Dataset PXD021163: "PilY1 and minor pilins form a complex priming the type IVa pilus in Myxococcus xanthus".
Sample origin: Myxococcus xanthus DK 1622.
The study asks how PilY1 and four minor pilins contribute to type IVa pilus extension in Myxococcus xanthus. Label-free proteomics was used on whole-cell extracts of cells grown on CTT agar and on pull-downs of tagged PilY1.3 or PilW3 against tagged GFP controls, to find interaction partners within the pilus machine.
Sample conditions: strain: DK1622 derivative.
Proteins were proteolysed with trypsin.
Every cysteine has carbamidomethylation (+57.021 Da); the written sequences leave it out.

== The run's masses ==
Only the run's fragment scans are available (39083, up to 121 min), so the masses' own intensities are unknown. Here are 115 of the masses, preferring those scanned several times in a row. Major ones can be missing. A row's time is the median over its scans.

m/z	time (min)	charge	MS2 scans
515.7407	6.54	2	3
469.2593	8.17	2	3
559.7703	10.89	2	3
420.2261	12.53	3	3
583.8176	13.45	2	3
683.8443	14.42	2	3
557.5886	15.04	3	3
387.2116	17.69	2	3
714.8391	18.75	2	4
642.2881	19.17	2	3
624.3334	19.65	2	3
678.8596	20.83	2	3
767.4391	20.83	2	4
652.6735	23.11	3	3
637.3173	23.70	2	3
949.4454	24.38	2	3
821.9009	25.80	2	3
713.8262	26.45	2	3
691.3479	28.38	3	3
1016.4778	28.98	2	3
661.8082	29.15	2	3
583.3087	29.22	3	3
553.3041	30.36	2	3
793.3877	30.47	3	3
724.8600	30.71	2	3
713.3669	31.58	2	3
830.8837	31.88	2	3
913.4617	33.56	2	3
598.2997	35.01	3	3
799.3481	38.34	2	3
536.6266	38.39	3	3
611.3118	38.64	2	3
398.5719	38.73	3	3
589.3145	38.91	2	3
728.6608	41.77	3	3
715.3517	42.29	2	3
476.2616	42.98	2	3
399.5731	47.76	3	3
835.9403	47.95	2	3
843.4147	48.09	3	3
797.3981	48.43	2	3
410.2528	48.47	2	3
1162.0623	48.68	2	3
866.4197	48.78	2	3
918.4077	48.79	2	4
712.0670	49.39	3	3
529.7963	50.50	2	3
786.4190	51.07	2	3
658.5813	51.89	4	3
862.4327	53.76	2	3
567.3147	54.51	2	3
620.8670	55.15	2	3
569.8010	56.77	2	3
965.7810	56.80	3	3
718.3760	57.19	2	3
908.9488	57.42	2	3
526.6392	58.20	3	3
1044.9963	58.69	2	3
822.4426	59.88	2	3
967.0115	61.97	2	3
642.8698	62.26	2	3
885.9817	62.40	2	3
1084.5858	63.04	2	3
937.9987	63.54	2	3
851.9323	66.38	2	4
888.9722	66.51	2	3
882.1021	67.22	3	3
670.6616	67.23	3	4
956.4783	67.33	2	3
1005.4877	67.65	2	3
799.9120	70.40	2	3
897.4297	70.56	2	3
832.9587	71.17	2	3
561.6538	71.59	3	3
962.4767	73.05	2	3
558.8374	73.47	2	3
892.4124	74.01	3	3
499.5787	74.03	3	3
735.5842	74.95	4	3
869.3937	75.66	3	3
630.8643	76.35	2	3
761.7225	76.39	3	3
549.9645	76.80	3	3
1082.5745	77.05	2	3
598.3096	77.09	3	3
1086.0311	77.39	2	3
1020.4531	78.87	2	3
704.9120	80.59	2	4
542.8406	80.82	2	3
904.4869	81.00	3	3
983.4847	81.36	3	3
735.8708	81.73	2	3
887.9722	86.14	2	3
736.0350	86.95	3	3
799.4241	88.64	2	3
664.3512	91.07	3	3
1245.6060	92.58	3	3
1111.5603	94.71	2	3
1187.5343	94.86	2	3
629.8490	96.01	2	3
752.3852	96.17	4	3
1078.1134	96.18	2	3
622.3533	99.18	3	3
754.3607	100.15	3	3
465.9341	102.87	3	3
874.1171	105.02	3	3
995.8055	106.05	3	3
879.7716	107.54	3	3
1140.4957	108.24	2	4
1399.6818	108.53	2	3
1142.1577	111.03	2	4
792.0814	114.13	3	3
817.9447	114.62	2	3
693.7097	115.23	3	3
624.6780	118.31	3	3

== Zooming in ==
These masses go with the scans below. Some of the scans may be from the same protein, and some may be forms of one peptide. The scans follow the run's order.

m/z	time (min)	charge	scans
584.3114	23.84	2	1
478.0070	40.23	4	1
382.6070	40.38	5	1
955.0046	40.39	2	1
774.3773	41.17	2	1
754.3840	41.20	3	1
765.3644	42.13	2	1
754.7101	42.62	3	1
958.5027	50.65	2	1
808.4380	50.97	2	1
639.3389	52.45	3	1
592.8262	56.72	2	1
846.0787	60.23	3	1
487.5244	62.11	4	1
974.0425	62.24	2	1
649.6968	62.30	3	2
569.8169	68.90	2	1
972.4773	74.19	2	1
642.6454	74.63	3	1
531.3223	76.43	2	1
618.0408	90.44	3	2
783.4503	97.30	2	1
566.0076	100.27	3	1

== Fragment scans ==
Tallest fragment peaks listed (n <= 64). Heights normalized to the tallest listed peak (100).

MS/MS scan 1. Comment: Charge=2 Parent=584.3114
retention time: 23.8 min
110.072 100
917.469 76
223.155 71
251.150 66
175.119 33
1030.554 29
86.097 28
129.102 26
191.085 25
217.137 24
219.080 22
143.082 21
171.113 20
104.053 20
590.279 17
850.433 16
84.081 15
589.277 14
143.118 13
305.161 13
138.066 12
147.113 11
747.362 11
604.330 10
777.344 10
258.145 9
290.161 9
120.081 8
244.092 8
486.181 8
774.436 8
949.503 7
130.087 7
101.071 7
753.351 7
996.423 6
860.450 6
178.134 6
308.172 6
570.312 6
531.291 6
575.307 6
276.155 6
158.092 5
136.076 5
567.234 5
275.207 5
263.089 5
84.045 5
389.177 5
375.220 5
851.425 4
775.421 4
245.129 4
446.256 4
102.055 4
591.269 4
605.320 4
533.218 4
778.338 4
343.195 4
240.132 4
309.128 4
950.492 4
Suggested sequence: HLGLSEEQVR
Match confidence: secure
Source protein: STAS/SEC14 domain-containing protein (MXAN_6361, Q1CYN8)
Identified fragments: immonium E-H2O at 84.045; immonium L/I at 86.097; immonium Q at 101.071; immonium E at 102.055; immonium H at 110.072; int LG-CO at 143.118; y1-NH3 at 158.092; int LG at 171.113; y1 at 175.119; a2 at 223.155; int GLS-H2O at 240.132; b2 at 251.150; int GLS at 258.145; b3-H2O at 290.161; b3 at 308.172; y4 at 531.291; prec-H2O++ at 575.307; y6 at 747.362; y7 at 860.450; y8 at 917.469; y9 at 1030.554

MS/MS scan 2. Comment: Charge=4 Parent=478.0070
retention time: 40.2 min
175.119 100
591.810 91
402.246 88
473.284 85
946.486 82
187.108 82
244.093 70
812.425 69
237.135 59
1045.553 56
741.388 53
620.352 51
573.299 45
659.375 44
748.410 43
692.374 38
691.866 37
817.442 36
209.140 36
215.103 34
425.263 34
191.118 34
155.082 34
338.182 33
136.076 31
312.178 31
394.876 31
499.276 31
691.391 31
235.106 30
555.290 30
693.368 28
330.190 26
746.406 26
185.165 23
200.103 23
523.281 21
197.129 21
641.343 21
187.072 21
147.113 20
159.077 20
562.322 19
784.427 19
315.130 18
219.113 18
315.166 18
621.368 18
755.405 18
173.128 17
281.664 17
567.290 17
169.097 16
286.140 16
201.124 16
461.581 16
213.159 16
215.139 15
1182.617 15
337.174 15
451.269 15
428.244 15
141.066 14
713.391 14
Suggested sequence: AGADVLTVHVEASPHLHR
Match confidence: secure
Source protein: Ribulose-phosphate 3-epimerase (rpe, Q1CYV1)
Identified fragments: y1 at 175.119; b3 at 200.103; int GAD at 244.093; y4++ at 281.664; int ADV at 286.140; y2 at 312.178; b4 at 315.130; y5++ at 330.190; int TVH at 338.182; y10+++ at 394.876; y3 at 425.263; int LTVH at 451.269; y12+++ at 461.581; y13+++ at 499.276; y9++ at 523.281; y4 at 562.322; b12-H2O++ at 573.299; y10++ at 591.810; y11++ at 641.343; y5 at 659.375; y12++ at 691.866; y12++ isotope at 692.374; y6 at 746.406; y13++ at 748.410; y7 at 817.442; y8 at 946.486; y9 at 1045.553; y10 at 1182.617

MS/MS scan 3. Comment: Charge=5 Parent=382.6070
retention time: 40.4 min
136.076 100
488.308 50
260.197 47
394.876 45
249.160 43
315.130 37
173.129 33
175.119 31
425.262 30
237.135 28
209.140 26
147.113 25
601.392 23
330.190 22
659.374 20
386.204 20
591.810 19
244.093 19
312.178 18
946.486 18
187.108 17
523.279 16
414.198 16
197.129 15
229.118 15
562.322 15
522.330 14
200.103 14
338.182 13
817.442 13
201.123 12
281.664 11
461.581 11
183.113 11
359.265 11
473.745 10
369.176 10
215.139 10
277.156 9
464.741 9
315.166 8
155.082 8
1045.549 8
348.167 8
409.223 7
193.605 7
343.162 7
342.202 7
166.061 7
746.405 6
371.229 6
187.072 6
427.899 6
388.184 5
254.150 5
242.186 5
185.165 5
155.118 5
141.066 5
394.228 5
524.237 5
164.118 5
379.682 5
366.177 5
Same neutral mass as scan 2, at another charge and at about the same time. Recurring here: scan 2's y6, y7, y8, y9, y9++, y10++, y10+++ and y12+++.
Suggested sequence: AGADVLTVHVEASPHLHR
Match confidence: secure
Source protein: Ribulose-phosphate 3-epimerase (rpe, Q1CYV1)
Identified fragments: y1 at 175.119; b3 at 200.103; int GAD at 244.093; y4++ at 281.664; y2 at 312.178; b4 at 315.130; y5++ at 330.190; int TVH at 338.182; int GADV at 343.162; int HVE-H2O at 348.167; int HVE at 366.177; a5 at 386.204; y10+++ at 394.876; y7++ at 409.223; b5 at 414.198; y3 at 425.262; y11+++ at 427.899; y12+++ at 461.581; y8-H2O++ at 464.741; y8++ at 473.745; y9++ at 523.279; y4 at 562.322; y10++ at 591.810; y5 at 659.374; y6 at 746.405; y7 at 817.442; y8 at 946.486; y9 at 1045.549

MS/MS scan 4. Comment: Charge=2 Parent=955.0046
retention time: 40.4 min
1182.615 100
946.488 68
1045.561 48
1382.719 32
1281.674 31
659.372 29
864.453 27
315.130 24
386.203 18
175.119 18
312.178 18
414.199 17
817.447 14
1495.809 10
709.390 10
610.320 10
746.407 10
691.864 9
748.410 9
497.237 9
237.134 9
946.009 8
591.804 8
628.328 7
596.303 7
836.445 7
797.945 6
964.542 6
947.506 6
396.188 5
Same neutral mass as scan 3, in a different charge state and at about the same time. Shared peaks include scan 3's y1, y2, y5, y6, y7, y8, y9 and y10++.
Suggested sequence: AGADVLTVHVEASPHLHR
Match confidence: secure
Source protein: Ribulose-phosphate 3-epimerase (rpe, Q1CYV1)
Identified fragments: y1 at 175.119; int VH at 237.134; y2 at 312.178; b4 at 315.130; a5 at 386.203; b5-H2O at 396.188; b5 at 414.199; y10++ at 591.804; b7-H2O at 610.320; b7 at 628.328; y5 at 659.372; y12++ at 691.864; b8-H2O at 709.390; y6 at 746.407; y13++ at 748.410; y14++ at 797.945; y7 at 817.447; b9 at 864.453; prec-H2O++ at 946.009; y8 at 946.488; y9 at 1045.561; y10 at 1182.615; y11 at 1281.674; y12 at 1382.719; y13 at 1495.809

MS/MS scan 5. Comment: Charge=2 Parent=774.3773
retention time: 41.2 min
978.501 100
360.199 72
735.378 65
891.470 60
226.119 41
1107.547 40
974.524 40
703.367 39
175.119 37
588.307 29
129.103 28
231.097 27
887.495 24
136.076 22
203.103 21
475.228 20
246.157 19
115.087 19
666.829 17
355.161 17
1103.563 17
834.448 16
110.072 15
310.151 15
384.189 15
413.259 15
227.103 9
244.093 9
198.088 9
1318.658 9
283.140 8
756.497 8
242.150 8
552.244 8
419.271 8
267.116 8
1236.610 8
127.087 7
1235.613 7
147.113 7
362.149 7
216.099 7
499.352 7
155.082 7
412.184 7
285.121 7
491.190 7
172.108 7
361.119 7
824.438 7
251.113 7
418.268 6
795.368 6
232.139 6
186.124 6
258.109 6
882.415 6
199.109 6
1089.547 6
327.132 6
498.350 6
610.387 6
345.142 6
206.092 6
Suggested sequence: GTGPQESGVFLDGQR
Match confidence: secure
Source protein: TonB family protein (MXAN_0856, Q1DE06)
Identified fragments: int GP-CO at 127.087; int GP at 155.082; y1 at 175.119; b3-H2O at 198.088; b3 at 216.099; int PQ at 226.119; int QE at 258.109; int GPQ at 283.140; int QES-H2O at 327.132; int QES at 345.142; int PQE at 355.161; y3 at 360.199; int TGPQ at 384.189; int GPQE at 412.184; y4 at 475.228; b6-H2O at 552.244; y5 at 588.307; y12++ at 666.829; y6 at 735.378; b9-H2O at 795.368; y7 at 834.448; y8 at 891.470; y9 at 978.501; y10 at 1107.547; y11 at 1235.613; y11 isotope at 1236.610

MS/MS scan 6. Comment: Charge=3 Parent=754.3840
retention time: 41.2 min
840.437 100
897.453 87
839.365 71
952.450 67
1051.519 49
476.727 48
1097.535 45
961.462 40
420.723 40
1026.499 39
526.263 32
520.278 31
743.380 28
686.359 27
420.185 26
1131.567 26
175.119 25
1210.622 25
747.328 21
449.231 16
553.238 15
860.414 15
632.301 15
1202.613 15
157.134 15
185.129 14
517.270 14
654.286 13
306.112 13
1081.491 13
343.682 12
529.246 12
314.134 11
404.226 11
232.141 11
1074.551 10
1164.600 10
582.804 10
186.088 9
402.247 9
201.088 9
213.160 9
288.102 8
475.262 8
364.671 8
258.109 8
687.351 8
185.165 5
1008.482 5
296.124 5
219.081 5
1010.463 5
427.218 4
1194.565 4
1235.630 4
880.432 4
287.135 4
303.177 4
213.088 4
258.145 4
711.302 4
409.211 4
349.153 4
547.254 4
Suggested sequence: HQDTATGQLVLAEGPGPNATQR
Match confidence: secure
Source protein: STAS/SEC14 domain-containing protein (MXAN_6361, Q1CYN8)
Identified fragments: int LA-CO at 157.134; y1 at 175.119; int LA at 185.129; int LV-CO at 185.165; int GQ at 186.088; int AE at 201.088; int LV at 213.160; int AEG at 258.109; int TGQ at 287.135; y2 at 303.177; y6++ at 343.682; y3 at 404.226; b8++ at 420.185; y8++ at 420.723; y9++ at 449.231; y4 at 475.262; b9++ at 476.727; b10++ at 526.263; b5 at 553.238; b11++ at 582.804; b6 at 654.286; y6 at 686.359; b7 at 711.302; y7 at 743.380; b8 at 839.365; y8 at 840.437; y9-NH3 at 880.432; y9 at 897.453; b9 at 952.450; y10-H2O at 1008.482; y10 at 1026.499; b10 at 1051.519; y11 at 1097.535; b11 at 1164.600; y12 at 1210.622; b12 at 1235.630
Likely co-fragmented peptide: GTM(ox)AGLTLDNDAVGR (2+), giving y2 at 232.141; b3 at 306.112; y4 at 402.247; y5 at 517.270; b6 at 547.254

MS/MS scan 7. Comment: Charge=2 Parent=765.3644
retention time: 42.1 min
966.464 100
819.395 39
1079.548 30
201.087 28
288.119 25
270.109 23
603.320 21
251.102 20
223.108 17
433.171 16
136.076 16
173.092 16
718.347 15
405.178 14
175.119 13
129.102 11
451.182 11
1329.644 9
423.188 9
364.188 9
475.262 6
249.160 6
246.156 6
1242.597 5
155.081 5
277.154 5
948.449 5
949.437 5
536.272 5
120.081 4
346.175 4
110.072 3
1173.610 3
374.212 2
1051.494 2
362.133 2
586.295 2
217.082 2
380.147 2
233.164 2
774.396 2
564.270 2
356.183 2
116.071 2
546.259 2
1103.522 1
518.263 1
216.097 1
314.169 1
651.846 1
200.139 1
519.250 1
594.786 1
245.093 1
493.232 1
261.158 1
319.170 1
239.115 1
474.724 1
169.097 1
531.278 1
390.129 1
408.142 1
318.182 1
Suggested sequence: AESYIFTDQTQAR
Match confidence: secure
Source protein: TonB family protein (MXAN_0856, Q1DE06)
Identified fragments: immonium F at 120.081; immonium Y at 136.076; a2 at 173.092; y1 at 175.119; b2 at 201.087; int ES at 217.082; int SY-CO at 223.108; int IF-CO at 233.164; y2 at 246.156; int YI-CO at 249.160; int SY at 251.102; int IF at 261.158; b3-H2O at 270.109; int YI at 277.154; b3 at 288.119; int SYI-H2O at 346.175; int ESY-H2O at 362.133; int SYI at 364.188; y3 at 374.212; int ESY at 380.147; a4 at 423.188; b4-H2O at 433.171; b4 at 451.182; y4 at 475.262; int ESYI at 493.232; a5 at 536.272; b5-H2O at 546.259; b5 at 564.270; y5-NH3 at 586.295; y5 at 603.320; y6 at 718.347; y7 at 819.395; y8-H2O at 948.449; y8-NH3 at 949.437; y8 at 966.464; y9 at 1079.548; y11 at 1329.644

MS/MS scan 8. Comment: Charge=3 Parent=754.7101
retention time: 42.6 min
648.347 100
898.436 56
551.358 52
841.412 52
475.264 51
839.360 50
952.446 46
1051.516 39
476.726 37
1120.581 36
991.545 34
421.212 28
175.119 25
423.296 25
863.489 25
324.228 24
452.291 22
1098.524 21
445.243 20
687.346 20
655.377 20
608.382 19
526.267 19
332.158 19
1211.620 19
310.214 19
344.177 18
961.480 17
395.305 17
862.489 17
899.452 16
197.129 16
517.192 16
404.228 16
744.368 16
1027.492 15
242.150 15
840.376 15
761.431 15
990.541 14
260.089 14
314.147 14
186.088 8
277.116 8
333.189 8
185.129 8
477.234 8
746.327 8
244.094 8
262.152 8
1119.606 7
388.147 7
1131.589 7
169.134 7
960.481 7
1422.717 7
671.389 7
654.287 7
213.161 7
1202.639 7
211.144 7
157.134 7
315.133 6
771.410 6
Compared with scan 6, this peptide measures about 0.98 Da heavier. Shared peaks include that scan's b8, b9, b9++, b10, b10++, y1, y3 and y4. Moved by the same mass, divided by the ion's charge: scan 6's y6 to 687.346, y6++ to 344.177, y7 to 744.368, y8 to 841.412, y8++ to 421.212.
Suggested sequence: HQDTATGQLVLAEGPGPN(deam)ATQR
Match confidence: secure
Source protein: STAS/SEC14 domain-containing protein (MXAN_6361, Q1CYN8)
Identified fragments: int LA-CO at 157.134; y1 at 175.119; int LA at 185.129; int GQ at 186.088; int LV at 213.161; int QL at 242.150; int QD at 244.094; y6++ at 344.177; y3 at 404.228; y8++ at 421.212; y4 at 475.264; b9++ at 476.726; b10++ at 526.267; b6 at 654.287; y6 at 687.346; y7 at 744.368; b8 at 839.360; y8 at 841.412; y9 at 898.436; b9 at 952.446; y10 at 1027.492; b10 at 1051.516; y11 at 1098.524; y12 at 1211.620

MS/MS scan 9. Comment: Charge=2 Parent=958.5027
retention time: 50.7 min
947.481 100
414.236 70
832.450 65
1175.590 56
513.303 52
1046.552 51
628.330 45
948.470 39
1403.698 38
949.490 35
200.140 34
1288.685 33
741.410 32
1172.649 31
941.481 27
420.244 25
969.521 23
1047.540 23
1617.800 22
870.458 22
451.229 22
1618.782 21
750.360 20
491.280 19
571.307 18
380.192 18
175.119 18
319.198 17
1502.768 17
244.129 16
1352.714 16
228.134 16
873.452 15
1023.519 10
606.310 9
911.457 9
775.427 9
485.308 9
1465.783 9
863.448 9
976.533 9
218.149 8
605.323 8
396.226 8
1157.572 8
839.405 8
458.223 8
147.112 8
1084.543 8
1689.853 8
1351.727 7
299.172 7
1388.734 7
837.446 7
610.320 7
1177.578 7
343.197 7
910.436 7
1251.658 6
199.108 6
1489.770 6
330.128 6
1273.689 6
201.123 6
Suggested sequence: GLKDVDIEVDGGINATTAK
Match confidence: secure
Source protein: Ribulose-phosphate 3-epimerase (rpe, Q1CYV1)
Identified fragments: y1 at 147.112; y2-H2O at 200.140; y2-NH3 at 201.123; y2 at 218.149; int IN at 228.134; int KD at 244.129; int INA at 299.172; y3 at 319.198; int DVD at 330.128; int KDV at 343.197; b4-H2O at 396.226; b4 at 414.236; y4 at 420.244; int KDVD at 458.223; a5 at 485.308; y5 at 491.280; b5 at 513.303; y6 at 605.323; b6-H2O at 610.320; b6 at 628.330; b7 at 741.410; y8 at 775.427; y9 at 832.450; b8 at 870.458; y17++ at 873.452; y10 at 947.481; prec-H2O++ at 949.490; b9 at 969.521; y11 at 1046.552; b10 at 1084.543; y12-H2O at 1157.572; y12 at 1175.590; y13 at 1288.685; y14 at 1403.698; y15 at 1502.768; y16 at 1617.800

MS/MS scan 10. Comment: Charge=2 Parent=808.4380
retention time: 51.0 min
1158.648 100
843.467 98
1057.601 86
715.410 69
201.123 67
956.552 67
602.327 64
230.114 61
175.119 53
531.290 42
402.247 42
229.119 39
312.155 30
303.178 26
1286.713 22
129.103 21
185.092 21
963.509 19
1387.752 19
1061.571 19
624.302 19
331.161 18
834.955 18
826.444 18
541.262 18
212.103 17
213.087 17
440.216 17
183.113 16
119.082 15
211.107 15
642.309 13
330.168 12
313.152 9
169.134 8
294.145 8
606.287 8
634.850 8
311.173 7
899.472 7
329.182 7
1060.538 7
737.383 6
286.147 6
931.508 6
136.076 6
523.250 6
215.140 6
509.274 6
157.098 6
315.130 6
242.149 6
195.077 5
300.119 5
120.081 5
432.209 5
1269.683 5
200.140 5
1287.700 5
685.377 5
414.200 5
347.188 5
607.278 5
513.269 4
Suggested sequence: EVTQTTLQLAEVQR
Match confidence: secure
Source protein: TonB family protein (MXAN_0856, Q1DE06)
Identified fragments: y1 at 175.119; a2 at 201.123; b2-H2O at 211.107; int TQ-H2O at 212.103; int TL at 215.140; b2 at 229.119; int TQ at 230.114; int LQ at 242.149; y2 at 303.178; int VTQ-H2O at 311.173; b3-H2O at 312.155; int TQT-H2O at 313.152; int VTQ at 329.182; b3 at 330.168; int TQT at 331.161; y3 at 402.247; int TQTT at 432.209; b4-H2O at 440.216; y4 at 531.290; b5-H2O at 541.262; y5 at 602.327; y11-H2O++ at 634.850; b6-H2O at 642.309; y12-H2O++ at 685.377; y6 at 715.410; y7-NH3 at 826.444; y7 at 843.467; y8 at 956.552; y9 at 1057.601; y10 at 1158.648; y11-NH3 at 1269.683; y11 at 1286.713; y12 at 1387.752

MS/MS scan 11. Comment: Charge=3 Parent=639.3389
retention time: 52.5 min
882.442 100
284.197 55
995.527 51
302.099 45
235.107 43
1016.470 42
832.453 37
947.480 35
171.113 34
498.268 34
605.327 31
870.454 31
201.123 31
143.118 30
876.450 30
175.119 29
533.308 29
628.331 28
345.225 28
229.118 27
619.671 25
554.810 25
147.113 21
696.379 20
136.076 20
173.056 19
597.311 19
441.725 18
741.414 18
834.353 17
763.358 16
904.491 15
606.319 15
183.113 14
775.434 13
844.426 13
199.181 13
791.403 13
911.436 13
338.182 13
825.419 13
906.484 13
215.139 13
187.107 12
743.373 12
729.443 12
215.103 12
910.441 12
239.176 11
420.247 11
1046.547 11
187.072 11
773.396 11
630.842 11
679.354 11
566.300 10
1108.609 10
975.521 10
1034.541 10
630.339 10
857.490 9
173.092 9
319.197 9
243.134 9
The same neutral mass as scan 9, in a different charge state, but 2 min later. Recurring here: that scan's y1, y3, y4, y6, y8, y9, y10 and y11.
Suggested sequence: GLKDVDIEVDGGINATTAK
Match confidence: secure
Source protein: Ribulose-phosphate 3-epimerase (rpe, Q1CYV1)
Identified fragments: a2 at 143.118; y1 at 147.113; b2 at 171.113; y2-NH3 at 201.123; y3 at 319.197; y4 at 420.247; y6 at 605.327; b6 at 628.331; b7 at 741.414; y15-NH3++ at 743.373; y8 at 775.434; y9 at 832.453; b8 at 870.454; b18-H2O++ at 876.450; y10 at 947.480; y11 at 1046.547
Likely co-fragmented peptide: GLLLGEVHDGIR (2+), giving y1 at 175.119; b3 at 284.197; y3 at 345.225; y5 at 597.311; y6 at 696.379; y7 at 825.419; y8 at 882.442; y9 at 995.527; y10 at 1108.609

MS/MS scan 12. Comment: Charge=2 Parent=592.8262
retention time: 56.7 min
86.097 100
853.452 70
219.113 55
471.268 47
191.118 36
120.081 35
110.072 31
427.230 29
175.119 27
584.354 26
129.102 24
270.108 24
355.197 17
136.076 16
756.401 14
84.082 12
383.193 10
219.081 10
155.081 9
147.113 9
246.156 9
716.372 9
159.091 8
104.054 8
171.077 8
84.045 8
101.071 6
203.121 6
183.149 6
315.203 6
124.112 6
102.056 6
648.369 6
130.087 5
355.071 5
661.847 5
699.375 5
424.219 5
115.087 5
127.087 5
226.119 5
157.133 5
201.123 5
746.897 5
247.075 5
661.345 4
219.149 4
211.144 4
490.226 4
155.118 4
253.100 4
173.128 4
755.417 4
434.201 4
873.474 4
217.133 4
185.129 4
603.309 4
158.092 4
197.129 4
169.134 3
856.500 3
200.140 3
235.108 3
Suggested sequence: AFIPGDIPGAAR
Match confidence: secure
Source protein: STAS/SEC14 domain-containing protein (MXAN_6361, Q1CYN8)
Identified fragments: immonium L/I at 86.097; immonium F at 120.081; int PG-CO at 127.087; int PG at 155.081; y1-NH3 at 158.092; y1 at 175.119; int IP-CO at 183.149; a2 at 191.118; int IP at 211.144; b2 at 219.113; int PGA at 226.119; y2 at 246.156; int PGD at 270.108; int IPGD at 383.193; y9++ at 427.230; y5 at 471.268; y6 at 584.354; y7 at 699.375; y8 at 756.401; y9 at 853.452

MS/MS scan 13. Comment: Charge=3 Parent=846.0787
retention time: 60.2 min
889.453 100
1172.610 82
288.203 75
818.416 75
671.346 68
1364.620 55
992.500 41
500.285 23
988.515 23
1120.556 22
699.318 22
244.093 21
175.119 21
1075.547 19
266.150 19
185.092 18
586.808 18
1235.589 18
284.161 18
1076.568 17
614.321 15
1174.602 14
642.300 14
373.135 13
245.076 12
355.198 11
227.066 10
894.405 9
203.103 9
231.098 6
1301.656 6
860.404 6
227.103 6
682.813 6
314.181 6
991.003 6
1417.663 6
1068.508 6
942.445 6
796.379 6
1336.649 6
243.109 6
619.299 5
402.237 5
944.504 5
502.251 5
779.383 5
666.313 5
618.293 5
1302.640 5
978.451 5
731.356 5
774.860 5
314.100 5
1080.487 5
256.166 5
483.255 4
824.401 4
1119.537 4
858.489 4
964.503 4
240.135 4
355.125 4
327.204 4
Suggested sequence: GGAGVYHGPPVQDEPSVAFGNPDLR
Match confidence: secure
Source protein: TonB family protein (MXAN_0856, Q1DE06)
Identified fragments: y1 at 175.119; int PS at 185.092; int DE-H2O at 227.066; int EP at 227.103; b4 at 243.109; int QD at 244.093; int DE at 245.076; int PSV-H2O at 266.150; int PSV at 284.161; y2 at 288.203; int QDE-H2O at 355.125; int PSVA at 355.198; int QDE at 373.135; y4-NH3 at 483.255; y4 at 500.285; y11++ at 586.808; y5 at 614.321; b13++ at 618.293; b7 at 642.300; int PPVQDE at 666.313; y6 at 671.346; b14++ at 682.813; b8 at 699.318; b15++ at 731.356; b16++ at 774.860; b9 at 796.379; y7 at 818.416; b17++ at 824.401; y8 at 889.453; a11 at 964.503; y9 at 988.515; b11 at 992.500; y10 at 1075.547; b12 at 1120.556; y11 at 1172.610; b13 at 1235.589; y12 at 1301.656; b14 at 1364.620

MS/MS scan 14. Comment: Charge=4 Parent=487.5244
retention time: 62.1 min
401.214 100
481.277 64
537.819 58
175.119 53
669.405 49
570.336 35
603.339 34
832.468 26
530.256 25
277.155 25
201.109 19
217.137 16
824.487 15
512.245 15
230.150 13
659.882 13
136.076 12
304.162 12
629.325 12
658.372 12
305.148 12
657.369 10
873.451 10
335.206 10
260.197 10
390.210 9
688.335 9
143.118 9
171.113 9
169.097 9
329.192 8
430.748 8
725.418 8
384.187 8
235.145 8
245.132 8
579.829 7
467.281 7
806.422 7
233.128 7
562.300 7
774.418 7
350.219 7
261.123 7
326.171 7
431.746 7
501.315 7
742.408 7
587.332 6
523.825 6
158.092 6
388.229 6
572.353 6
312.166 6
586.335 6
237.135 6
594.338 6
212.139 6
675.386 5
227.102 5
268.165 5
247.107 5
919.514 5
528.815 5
Suggested sequence: VATKPLDVHLMIVEPER
Match confidence: secure
Source protein: Ribulose-phosphate 3-epimerase (rpe, Q1CYV1)
Identified fragments: a2 at 143.118; y1-NH3 at 158.092; b2 at 171.113; y1 at 175.119; y3++ at 201.109; int TK-H2O at 212.139; int LM-CO at 217.137; int EP at 227.102; int TK at 230.150; int VH at 237.135; int LM at 245.132; y2 at 304.162; int PLD at 326.171; int VHL at 350.219; y3-NH3 at 384.187; y3 at 401.214; b9++ at 481.277; y4-H2O at 512.245; b10-H2O++ at 528.815; y4 at 530.256; b10++ at 537.819; y9++ at 562.300; b11-H2O++ at 594.338; b11++ at 603.339; y5 at 629.325; b12++ at 659.882; int PLDVHL at 675.386; b7 at 725.418; y6 at 742.408; y13++ at 774.418; b8 at 824.487; y7 at 873.451
Likely co-fragmented peptide: LKPAVVLAPAIAAAR (3+), giving y4 at 388.229; y5 at 501.315; y6 at 572.353; y7 at 669.405

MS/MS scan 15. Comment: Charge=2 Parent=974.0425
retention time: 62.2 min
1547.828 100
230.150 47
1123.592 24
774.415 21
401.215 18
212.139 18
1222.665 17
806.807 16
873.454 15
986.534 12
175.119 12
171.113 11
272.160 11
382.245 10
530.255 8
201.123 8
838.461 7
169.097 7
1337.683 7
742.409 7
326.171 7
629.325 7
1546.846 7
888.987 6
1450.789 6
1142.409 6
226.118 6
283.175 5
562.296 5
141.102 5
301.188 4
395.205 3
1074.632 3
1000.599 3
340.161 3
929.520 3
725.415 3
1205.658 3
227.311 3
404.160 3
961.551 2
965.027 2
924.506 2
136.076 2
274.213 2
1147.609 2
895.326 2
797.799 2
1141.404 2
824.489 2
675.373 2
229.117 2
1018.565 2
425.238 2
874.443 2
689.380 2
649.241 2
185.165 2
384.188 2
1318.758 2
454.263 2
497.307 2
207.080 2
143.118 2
The same neutral mass as scan 14, in a different charge state and at about the same time. Shared peaks include that scan's y1, y3, y4, y5, y6, y7, y9++ and y13++.
Suggested sequence: VATKPLDVHLMIVEPER
Match confidence: secure
Source protein: Ribulose-phosphate 3-epimerase (rpe, Q1CYV1)
Identified fragments: a2 at 143.118; b2 at 171.113; y1 at 175.119; int LD-CO at 201.123; int TK-H2O at 212.139; int LD at 229.117; int TK at 230.150; b3 at 272.160; int ATK-H2O at 283.175; int ATK at 301.188; int PLD at 326.171; b4-H2O at 382.245; y3-NH3 at 384.188; y3 at 401.215; int PLDV at 425.238; int KPLD at 454.263; b5 at 497.307; y4 at 530.255; y9++ at 562.296; y5 at 629.325; b7 at 725.415; y6 at 742.409; y13++ at 774.415; b8 at 824.489; y14++ at 838.461; y7 at 873.454; y15++ at 888.987; y16++ at 924.506; b9 at 961.551; prec-H2O++ at 965.027; y8 at 986.534; b10 at 1074.632; y9 at 1123.592; b11 at 1205.658; y10 at 1222.665; b12 at 1318.758; y11 at 1337.683; y12 at 1450.789; y13 at 1547.828

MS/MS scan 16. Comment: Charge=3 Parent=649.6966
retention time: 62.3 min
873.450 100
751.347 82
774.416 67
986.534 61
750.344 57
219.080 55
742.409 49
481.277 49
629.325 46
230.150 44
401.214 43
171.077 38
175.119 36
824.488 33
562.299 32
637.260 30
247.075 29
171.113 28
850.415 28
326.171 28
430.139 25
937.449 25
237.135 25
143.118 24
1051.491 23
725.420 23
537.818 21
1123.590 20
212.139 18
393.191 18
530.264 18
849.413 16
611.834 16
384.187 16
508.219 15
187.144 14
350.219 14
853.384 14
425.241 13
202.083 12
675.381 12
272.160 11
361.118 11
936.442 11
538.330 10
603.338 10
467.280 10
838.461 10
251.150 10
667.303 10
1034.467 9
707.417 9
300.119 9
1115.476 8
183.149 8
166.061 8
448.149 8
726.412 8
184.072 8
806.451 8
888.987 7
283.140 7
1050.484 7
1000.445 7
The same neutral mass as scan 14, at another charge and at about the same time. Shared peaks include that scan's b11++, y1, y3, y5, y6, y7, y9++ and y13++.
Suggested sequence: VATKPLDVHLMIVEPER
Match confidence: secure
Source protein: Ribulose-phosphate 3-epimerase (rpe, Q1CYV1)
Identified fragments: a2 at 143.118; b2 at 171.113; y1 at 175.119; int TK-H2O at 212.139; int TK at 230.150; int VH at 237.135; int HL at 251.150; b3 at 272.160; int PLD at 326.171; int VHL at 350.219; y3-NH3 at 384.187; y3 at 401.214; int PLDV at 425.241; b9++ at 481.277; b10++ at 537.818; y9++ at 562.299; b11++ at 603.338; y10++ at 611.834; y5 at 629.325; int PLDVHL at 675.381; b7 at 725.420; y6 at 742.409; y13++ at 774.416; b8 at 824.488; y14++ at 838.461; y7 at 873.450; y15++ at 888.987; y8 at 986.534; y9 at 1123.590
Likely co-fragmented peptide: DMNSVIEDMSR (2+), giving b2 at 247.075; b3 at 361.118; y3 at 393.191; b4 at 448.149; y4 at 508.219; y5 at 637.260; y6 at 750.344; y7 at 849.413; y8 at 936.442; y9 at 1050.484

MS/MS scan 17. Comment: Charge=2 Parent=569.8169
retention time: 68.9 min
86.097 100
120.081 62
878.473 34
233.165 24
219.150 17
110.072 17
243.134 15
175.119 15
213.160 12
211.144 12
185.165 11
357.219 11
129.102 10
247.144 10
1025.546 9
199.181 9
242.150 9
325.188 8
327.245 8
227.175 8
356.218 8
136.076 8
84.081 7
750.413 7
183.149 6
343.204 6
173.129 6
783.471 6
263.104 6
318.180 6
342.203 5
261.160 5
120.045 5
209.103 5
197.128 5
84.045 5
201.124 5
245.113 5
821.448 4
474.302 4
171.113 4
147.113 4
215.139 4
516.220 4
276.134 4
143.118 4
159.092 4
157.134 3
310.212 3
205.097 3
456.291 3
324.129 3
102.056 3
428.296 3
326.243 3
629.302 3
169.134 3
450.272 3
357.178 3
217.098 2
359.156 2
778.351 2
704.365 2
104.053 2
Suggested sequence: IFGAFETVVR
Match confidence: secure
Source protein: TonB family protein (MXAN_0856, Q1DE06)
Identified fragments: immonium E-H2O at 84.045; immonium L/I at 86.097; immonium E at 102.056; immonium F at 120.081; int TV-CO at 173.129; y1 at 175.119; int TV at 201.124; int FG at 205.097; a2 at 233.165; b2 at 261.160; int FGA at 276.134; b3 at 318.180; y4-H2O at 456.291; y4 at 474.302; y6 at 750.413; y7 at 821.448; y8 at 878.473; y9 at 1025.546

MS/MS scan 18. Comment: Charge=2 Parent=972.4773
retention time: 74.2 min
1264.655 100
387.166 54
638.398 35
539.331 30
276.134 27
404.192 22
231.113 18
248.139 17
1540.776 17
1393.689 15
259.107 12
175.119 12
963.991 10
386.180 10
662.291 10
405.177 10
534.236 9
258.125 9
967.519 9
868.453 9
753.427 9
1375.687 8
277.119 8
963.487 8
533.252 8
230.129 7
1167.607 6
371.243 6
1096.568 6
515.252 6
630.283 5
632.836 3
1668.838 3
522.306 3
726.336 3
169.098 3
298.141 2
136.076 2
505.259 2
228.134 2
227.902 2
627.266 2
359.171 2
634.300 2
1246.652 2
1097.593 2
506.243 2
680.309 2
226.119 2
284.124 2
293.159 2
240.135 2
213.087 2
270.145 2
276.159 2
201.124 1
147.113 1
Suggested sequence: QFQFEPAEVDDVPAPVR
Match confidence: secure
Source protein: TonB family protein (MXAN_0856, Q1DE06)
Identified fragments: int PA at 169.098; y1 at 175.119; a2 at 248.139; b2-H2O at 258.125; b2-NH3 at 259.107; b2 at 276.134; int FE at 277.119; int EPA at 298.141; y3 at 371.243; b3-H2O at 386.180; b3-NH3 at 387.166; b3 at 404.192; int QFE at 405.177; y5-NH3 at 522.306; b4-H2O at 533.252; b4-NH3 at 534.236; y5 at 539.331; int PAEVDD at 627.266; y12++ at 632.836; y6 at 638.398; b5-H2O at 662.291; b5 at 680.309; y7 at 753.427; y8 at 868.453; prec-H2O++ at 963.487; prec-H2O++ isotope at 963.991; y9 at 967.519; y10 at 1096.568; y11 at 1167.607; y12-H2O at 1246.652; y12 at 1264.655; y13-H2O at 1375.687; y13 at 1393.689; y14 at 1540.776; y15 at 1668.838

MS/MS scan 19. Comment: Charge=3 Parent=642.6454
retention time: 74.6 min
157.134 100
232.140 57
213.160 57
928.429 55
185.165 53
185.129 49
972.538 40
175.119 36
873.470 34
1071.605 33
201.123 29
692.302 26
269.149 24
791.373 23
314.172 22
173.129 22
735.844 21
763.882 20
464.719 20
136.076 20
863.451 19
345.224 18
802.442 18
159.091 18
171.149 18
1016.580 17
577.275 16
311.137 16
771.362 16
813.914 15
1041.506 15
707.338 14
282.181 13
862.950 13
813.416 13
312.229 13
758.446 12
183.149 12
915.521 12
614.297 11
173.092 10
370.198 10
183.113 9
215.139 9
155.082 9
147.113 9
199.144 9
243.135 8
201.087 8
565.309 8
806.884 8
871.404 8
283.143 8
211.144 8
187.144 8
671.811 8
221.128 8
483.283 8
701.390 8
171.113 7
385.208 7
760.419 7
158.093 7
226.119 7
Suggested sequence: AIEAAGADWIHVDVMDGR
Match confidence: secure
Source protein: Ribulose-phosphate 3-epimerase (rpe, Q1CYV1)
Identified fragments: a2 at 157.134; y1-NH3 at 158.093; immonium W at 159.091; int EA-CO at 173.092; y1 at 175.119; b2 at 185.129; int EA at 201.087; int IE-CO at 215.139; y2 at 232.140; int IE at 243.135; b3 at 314.172; b4 at 385.208; y8++ at 464.719; y5 at 577.275; y10++ at 614.297; y11++ at 671.811; y6 at 692.302; y12++ at 707.338; y13++ at 735.844; y14++ at 771.362; y7 at 791.373; y15++ at 806.884; y16++ at 871.404; y8 at 928.429; y9 at 1041.506

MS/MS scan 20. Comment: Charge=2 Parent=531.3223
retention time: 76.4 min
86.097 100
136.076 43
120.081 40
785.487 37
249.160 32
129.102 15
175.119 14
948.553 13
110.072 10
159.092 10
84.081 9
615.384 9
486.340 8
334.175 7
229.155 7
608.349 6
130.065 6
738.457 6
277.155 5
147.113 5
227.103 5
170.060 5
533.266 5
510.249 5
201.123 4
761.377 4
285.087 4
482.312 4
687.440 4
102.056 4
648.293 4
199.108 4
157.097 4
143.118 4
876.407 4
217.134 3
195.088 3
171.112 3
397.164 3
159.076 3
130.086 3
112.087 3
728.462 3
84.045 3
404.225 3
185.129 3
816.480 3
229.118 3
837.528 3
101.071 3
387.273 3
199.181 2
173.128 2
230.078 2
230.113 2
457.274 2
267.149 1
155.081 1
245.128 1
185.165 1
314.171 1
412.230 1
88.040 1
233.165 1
Suggested sequence: IYGLEVLVR
Match confidence: secure
Source protein: TonB family protein (MXAN_0856, Q1DE06)
Identified fragments: immonium E-H2O at 84.045; immonium L/I at 86.097; immonium E at 102.056; immonium R-NH3 at 112.087; immonium Y at 136.076; int GL-CO at 143.118; int GL at 171.112; y1 at 175.119; int EV-CO at 201.123; int EV at 229.118; a2 at 249.160; b2 at 277.155; b3 at 334.175; y3 at 387.273; y4 at 486.340; y5 at 615.384; y6 at 728.462; y7 at 785.487; y8 at 948.553

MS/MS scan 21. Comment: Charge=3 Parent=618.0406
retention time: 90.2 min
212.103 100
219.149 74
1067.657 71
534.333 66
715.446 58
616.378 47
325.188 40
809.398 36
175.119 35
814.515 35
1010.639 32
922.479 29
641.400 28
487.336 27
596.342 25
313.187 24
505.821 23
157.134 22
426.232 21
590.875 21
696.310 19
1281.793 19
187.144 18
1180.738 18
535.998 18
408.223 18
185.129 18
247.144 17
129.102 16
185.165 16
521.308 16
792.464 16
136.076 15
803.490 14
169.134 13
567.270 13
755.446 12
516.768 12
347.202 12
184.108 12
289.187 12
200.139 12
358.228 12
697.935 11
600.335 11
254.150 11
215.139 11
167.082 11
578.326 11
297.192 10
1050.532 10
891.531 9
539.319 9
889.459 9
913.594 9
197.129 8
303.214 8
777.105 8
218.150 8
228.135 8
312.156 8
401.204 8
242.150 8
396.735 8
Suggested sequence: FVPNITIGPVVVEAIKR
Match confidence: secure
Source protein: Ribulose-phosphate 3-epimerase (rpe, Q1CYV1)
Identified fragments: int VP-CO at 169.134; y1 at 175.119; int PN-CO at 184.108; int IT-CO at 187.144; int VP at 197.129; y3-NH3++ at 200.139; int PN at 212.103; int IT at 215.139; a2 at 219.149; int NI at 228.135; b2 at 247.144; int GPV at 254.150; y2 at 303.214; int PNI at 325.188; y6++ at 358.228; int PNIT at 426.232; y4 at 487.336; y9++ at 505.821; y10++ at 534.333; y15+++ at 535.998; int PNITI at 539.319; y11++ at 590.875; int PNITIG at 596.342; y5 at 616.378; y12++ at 641.400; y13++ at 697.935; y6 at 715.446; y15++ at 803.490; y7 at 814.515; y9 at 1010.639; y10 at 1067.657; y11 at 1180.738; y12 at 1281.793
Likely co-fragmented peptide: ALQILENFMR (2+), giving b2 at 185.129; b3 at 313.187; y4 at 567.270; y5 at 696.310; y6 at 809.398; y7 at 922.479

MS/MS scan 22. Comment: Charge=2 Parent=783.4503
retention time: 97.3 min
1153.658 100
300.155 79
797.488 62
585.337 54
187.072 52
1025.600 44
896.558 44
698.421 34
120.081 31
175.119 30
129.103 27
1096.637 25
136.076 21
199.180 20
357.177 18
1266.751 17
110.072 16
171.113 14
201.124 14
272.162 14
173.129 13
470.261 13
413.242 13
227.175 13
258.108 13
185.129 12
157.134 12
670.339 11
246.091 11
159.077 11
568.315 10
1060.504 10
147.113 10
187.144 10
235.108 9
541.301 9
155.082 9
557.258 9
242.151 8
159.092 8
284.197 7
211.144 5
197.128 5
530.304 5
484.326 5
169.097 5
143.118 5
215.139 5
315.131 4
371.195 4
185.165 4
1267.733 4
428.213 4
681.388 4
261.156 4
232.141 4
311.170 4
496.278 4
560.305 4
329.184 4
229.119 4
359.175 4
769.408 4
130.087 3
Suggested sequence: DALLGAEVVLPALER
Match confidence: secure
Source protein: TonB family protein (MXAN_0856, Q1DE06)
Identified fragments: int LG-CO at 143.118; int AL-CO at 157.134; a2 at 159.077; int PA at 169.097; int LG at 171.113; y1 at 175.119; int AL at 185.129; b2 at 187.072; int LL-CO at 199.180; int EV-CO at 201.124; int LP at 211.144; int LL at 227.175; int EV at 229.119; int LGA at 242.151; int GAE at 258.108; a3 at 272.162; int LLG at 284.197; b3 at 300.155; int GAEV at 357.177; int LGAE at 371.195; b4 at 413.242; b5 at 470.261; b6 at 541.301; y5-NH3 at 568.315; y5 at 585.337; b7 at 670.339; y6-NH3 at 681.388; y6 at 698.421; b8 at 769.408; y7 at 797.488; y8 at 896.558; y9 at 1025.600; y10 at 1096.637; y11 at 1153.658; y12 at 1266.751

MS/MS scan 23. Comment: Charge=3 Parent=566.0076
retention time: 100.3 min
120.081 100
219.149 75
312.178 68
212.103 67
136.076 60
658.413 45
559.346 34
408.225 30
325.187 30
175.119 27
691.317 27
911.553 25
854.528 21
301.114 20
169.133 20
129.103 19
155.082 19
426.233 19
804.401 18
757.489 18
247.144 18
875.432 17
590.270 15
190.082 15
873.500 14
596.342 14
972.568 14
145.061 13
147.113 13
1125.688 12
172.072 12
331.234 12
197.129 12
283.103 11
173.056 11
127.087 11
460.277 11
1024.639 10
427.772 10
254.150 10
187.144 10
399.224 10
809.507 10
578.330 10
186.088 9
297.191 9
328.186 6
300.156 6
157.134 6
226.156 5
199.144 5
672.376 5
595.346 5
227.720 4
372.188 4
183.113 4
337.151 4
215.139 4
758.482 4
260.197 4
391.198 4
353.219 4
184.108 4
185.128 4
Relative to scan 21, this peptide measures about 156.10 Da lighter. Shared peaks include scan 21's b2. Shifted by that mass: that scan's y2 to 147.113 (y1 here), y4 to 331.234 (y3 here), y5 to 460.277 (y4 here), y6 to 559.346 (y5 here), y7 to 658.413 (y6 here).
Suggested sequence: FVPNITIGPVVVEAIK
Match confidence: secure
Source protein: Ribulose-phosphate 3-epimerase (rpe, Q1CYV1)
Identified fragments: immonium F at 120.081; y1-H2O at 129.103; y1 at 147.113; a2 at 219.149; b2 at 247.144; int GPV at 254.150; y2 at 260.197; int VEA at 300.156; int PNI at 325.187; int VVE at 328.186; y3 at 331.234; int GPVV at 353.219; int VVEA at 399.224; int PNIT at 426.233; y8++ at 427.772; y4 at 460.277; y5 at 559.346; int PVVVEA at 595.346; int PNITIG at 596.342; y6 at 658.413; b6 at 672.376; y7 at 757.489; y8 at 854.528; y9 at 911.553; y10 at 1024.639; y11 at 1125.688

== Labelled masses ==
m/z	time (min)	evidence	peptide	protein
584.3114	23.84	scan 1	HLGLSEEQVR	STAS/SEC14 domain-containing protein (Q1CYN8)
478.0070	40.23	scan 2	AGADVLTVHVEASPHLHR	rpe
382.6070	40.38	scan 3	AGADVLTVHVEASPHLHR	rpe
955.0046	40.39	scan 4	AGADVLTVHVEASPHLHR	rpe
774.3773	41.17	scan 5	GTGPQESGVFLDGQR	TonB family protein (Q1DE06)
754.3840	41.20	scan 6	HQDTATGQLVLAEGPGPNATQR	STAS/SEC14 domain-containing protein (Q1CYN8)
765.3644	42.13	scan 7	AESYIFTDQTQAR	TonB family protein (Q1DE06)
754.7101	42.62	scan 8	HQDTATGQLVLAEGPGPN(deam)ATQR	STAS/SEC14 domain-containing protein (Q1CYN8)
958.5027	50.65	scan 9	GLKDVDIEVDGGINATTAK	rpe
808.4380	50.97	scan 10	EVTQTTLQLAEVQR	TonB family protein (Q1DE06)
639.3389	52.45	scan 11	GLKDVDIEVDGGINATTAK	rpe
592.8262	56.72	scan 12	AFIPGDIPGAAR	STAS/SEC14 domain-containing protein (Q1CYN8)
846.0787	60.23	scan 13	GGAGVYHGPPVQDEPSVAFGNPDLR	TonB family protein (Q1DE06)
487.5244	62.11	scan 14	VATKPLDVHLMIVEPER	rpe
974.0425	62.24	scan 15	VATKPLDVHLMIVEPER	rpe
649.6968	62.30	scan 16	VATKPLDVHLMIVEPER	rpe
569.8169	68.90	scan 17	IFGAFETVVR	TonB family protein (Q1DE06)
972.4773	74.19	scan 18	QFQFEPAEVDDVPAPVR	TonB family protein (Q1DE06)
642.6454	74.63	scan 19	AIEAAGADWIHVDVMDGR	rpe
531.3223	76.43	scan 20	IYGLEVLVR	TonB family protein (Q1DE06)
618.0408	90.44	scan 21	FVPNITIGPVVVEAIKR	rpe
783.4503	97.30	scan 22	DALLGAEVVLPALER	TonB family protein (Q1DE06)
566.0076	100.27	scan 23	FVPNITIGPVVVEAIK	rpe

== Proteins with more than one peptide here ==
- Scans 1, 6, 8 and 12: 3 peptides of STAS/SEC14 domain-containing protein (MXAN_6361, Q1CYN8). These scans cover residues 88-109 and 151-172 of its 186 residues.
- Scans 2, 3, 4, 9, 11, 14, 15, 16, 19, 21 and 23: 6 peptides of Ribulose-phosphate 3-epimerase (rpe, Q1CYV1). These scans cover residues 26-77, 85-102 and 170-188 of its 219 residues.
- Scans 5, 7, 10, 13, 17, 18, 20 and 22: 8 peptides of TonB family protein (MXAN_0856, Q1DE06). These scans cover residues 98-114, 156-170, 224-233, 240-253, 285-299, 588-600, 621-645 and 705-713 of its 871 residues.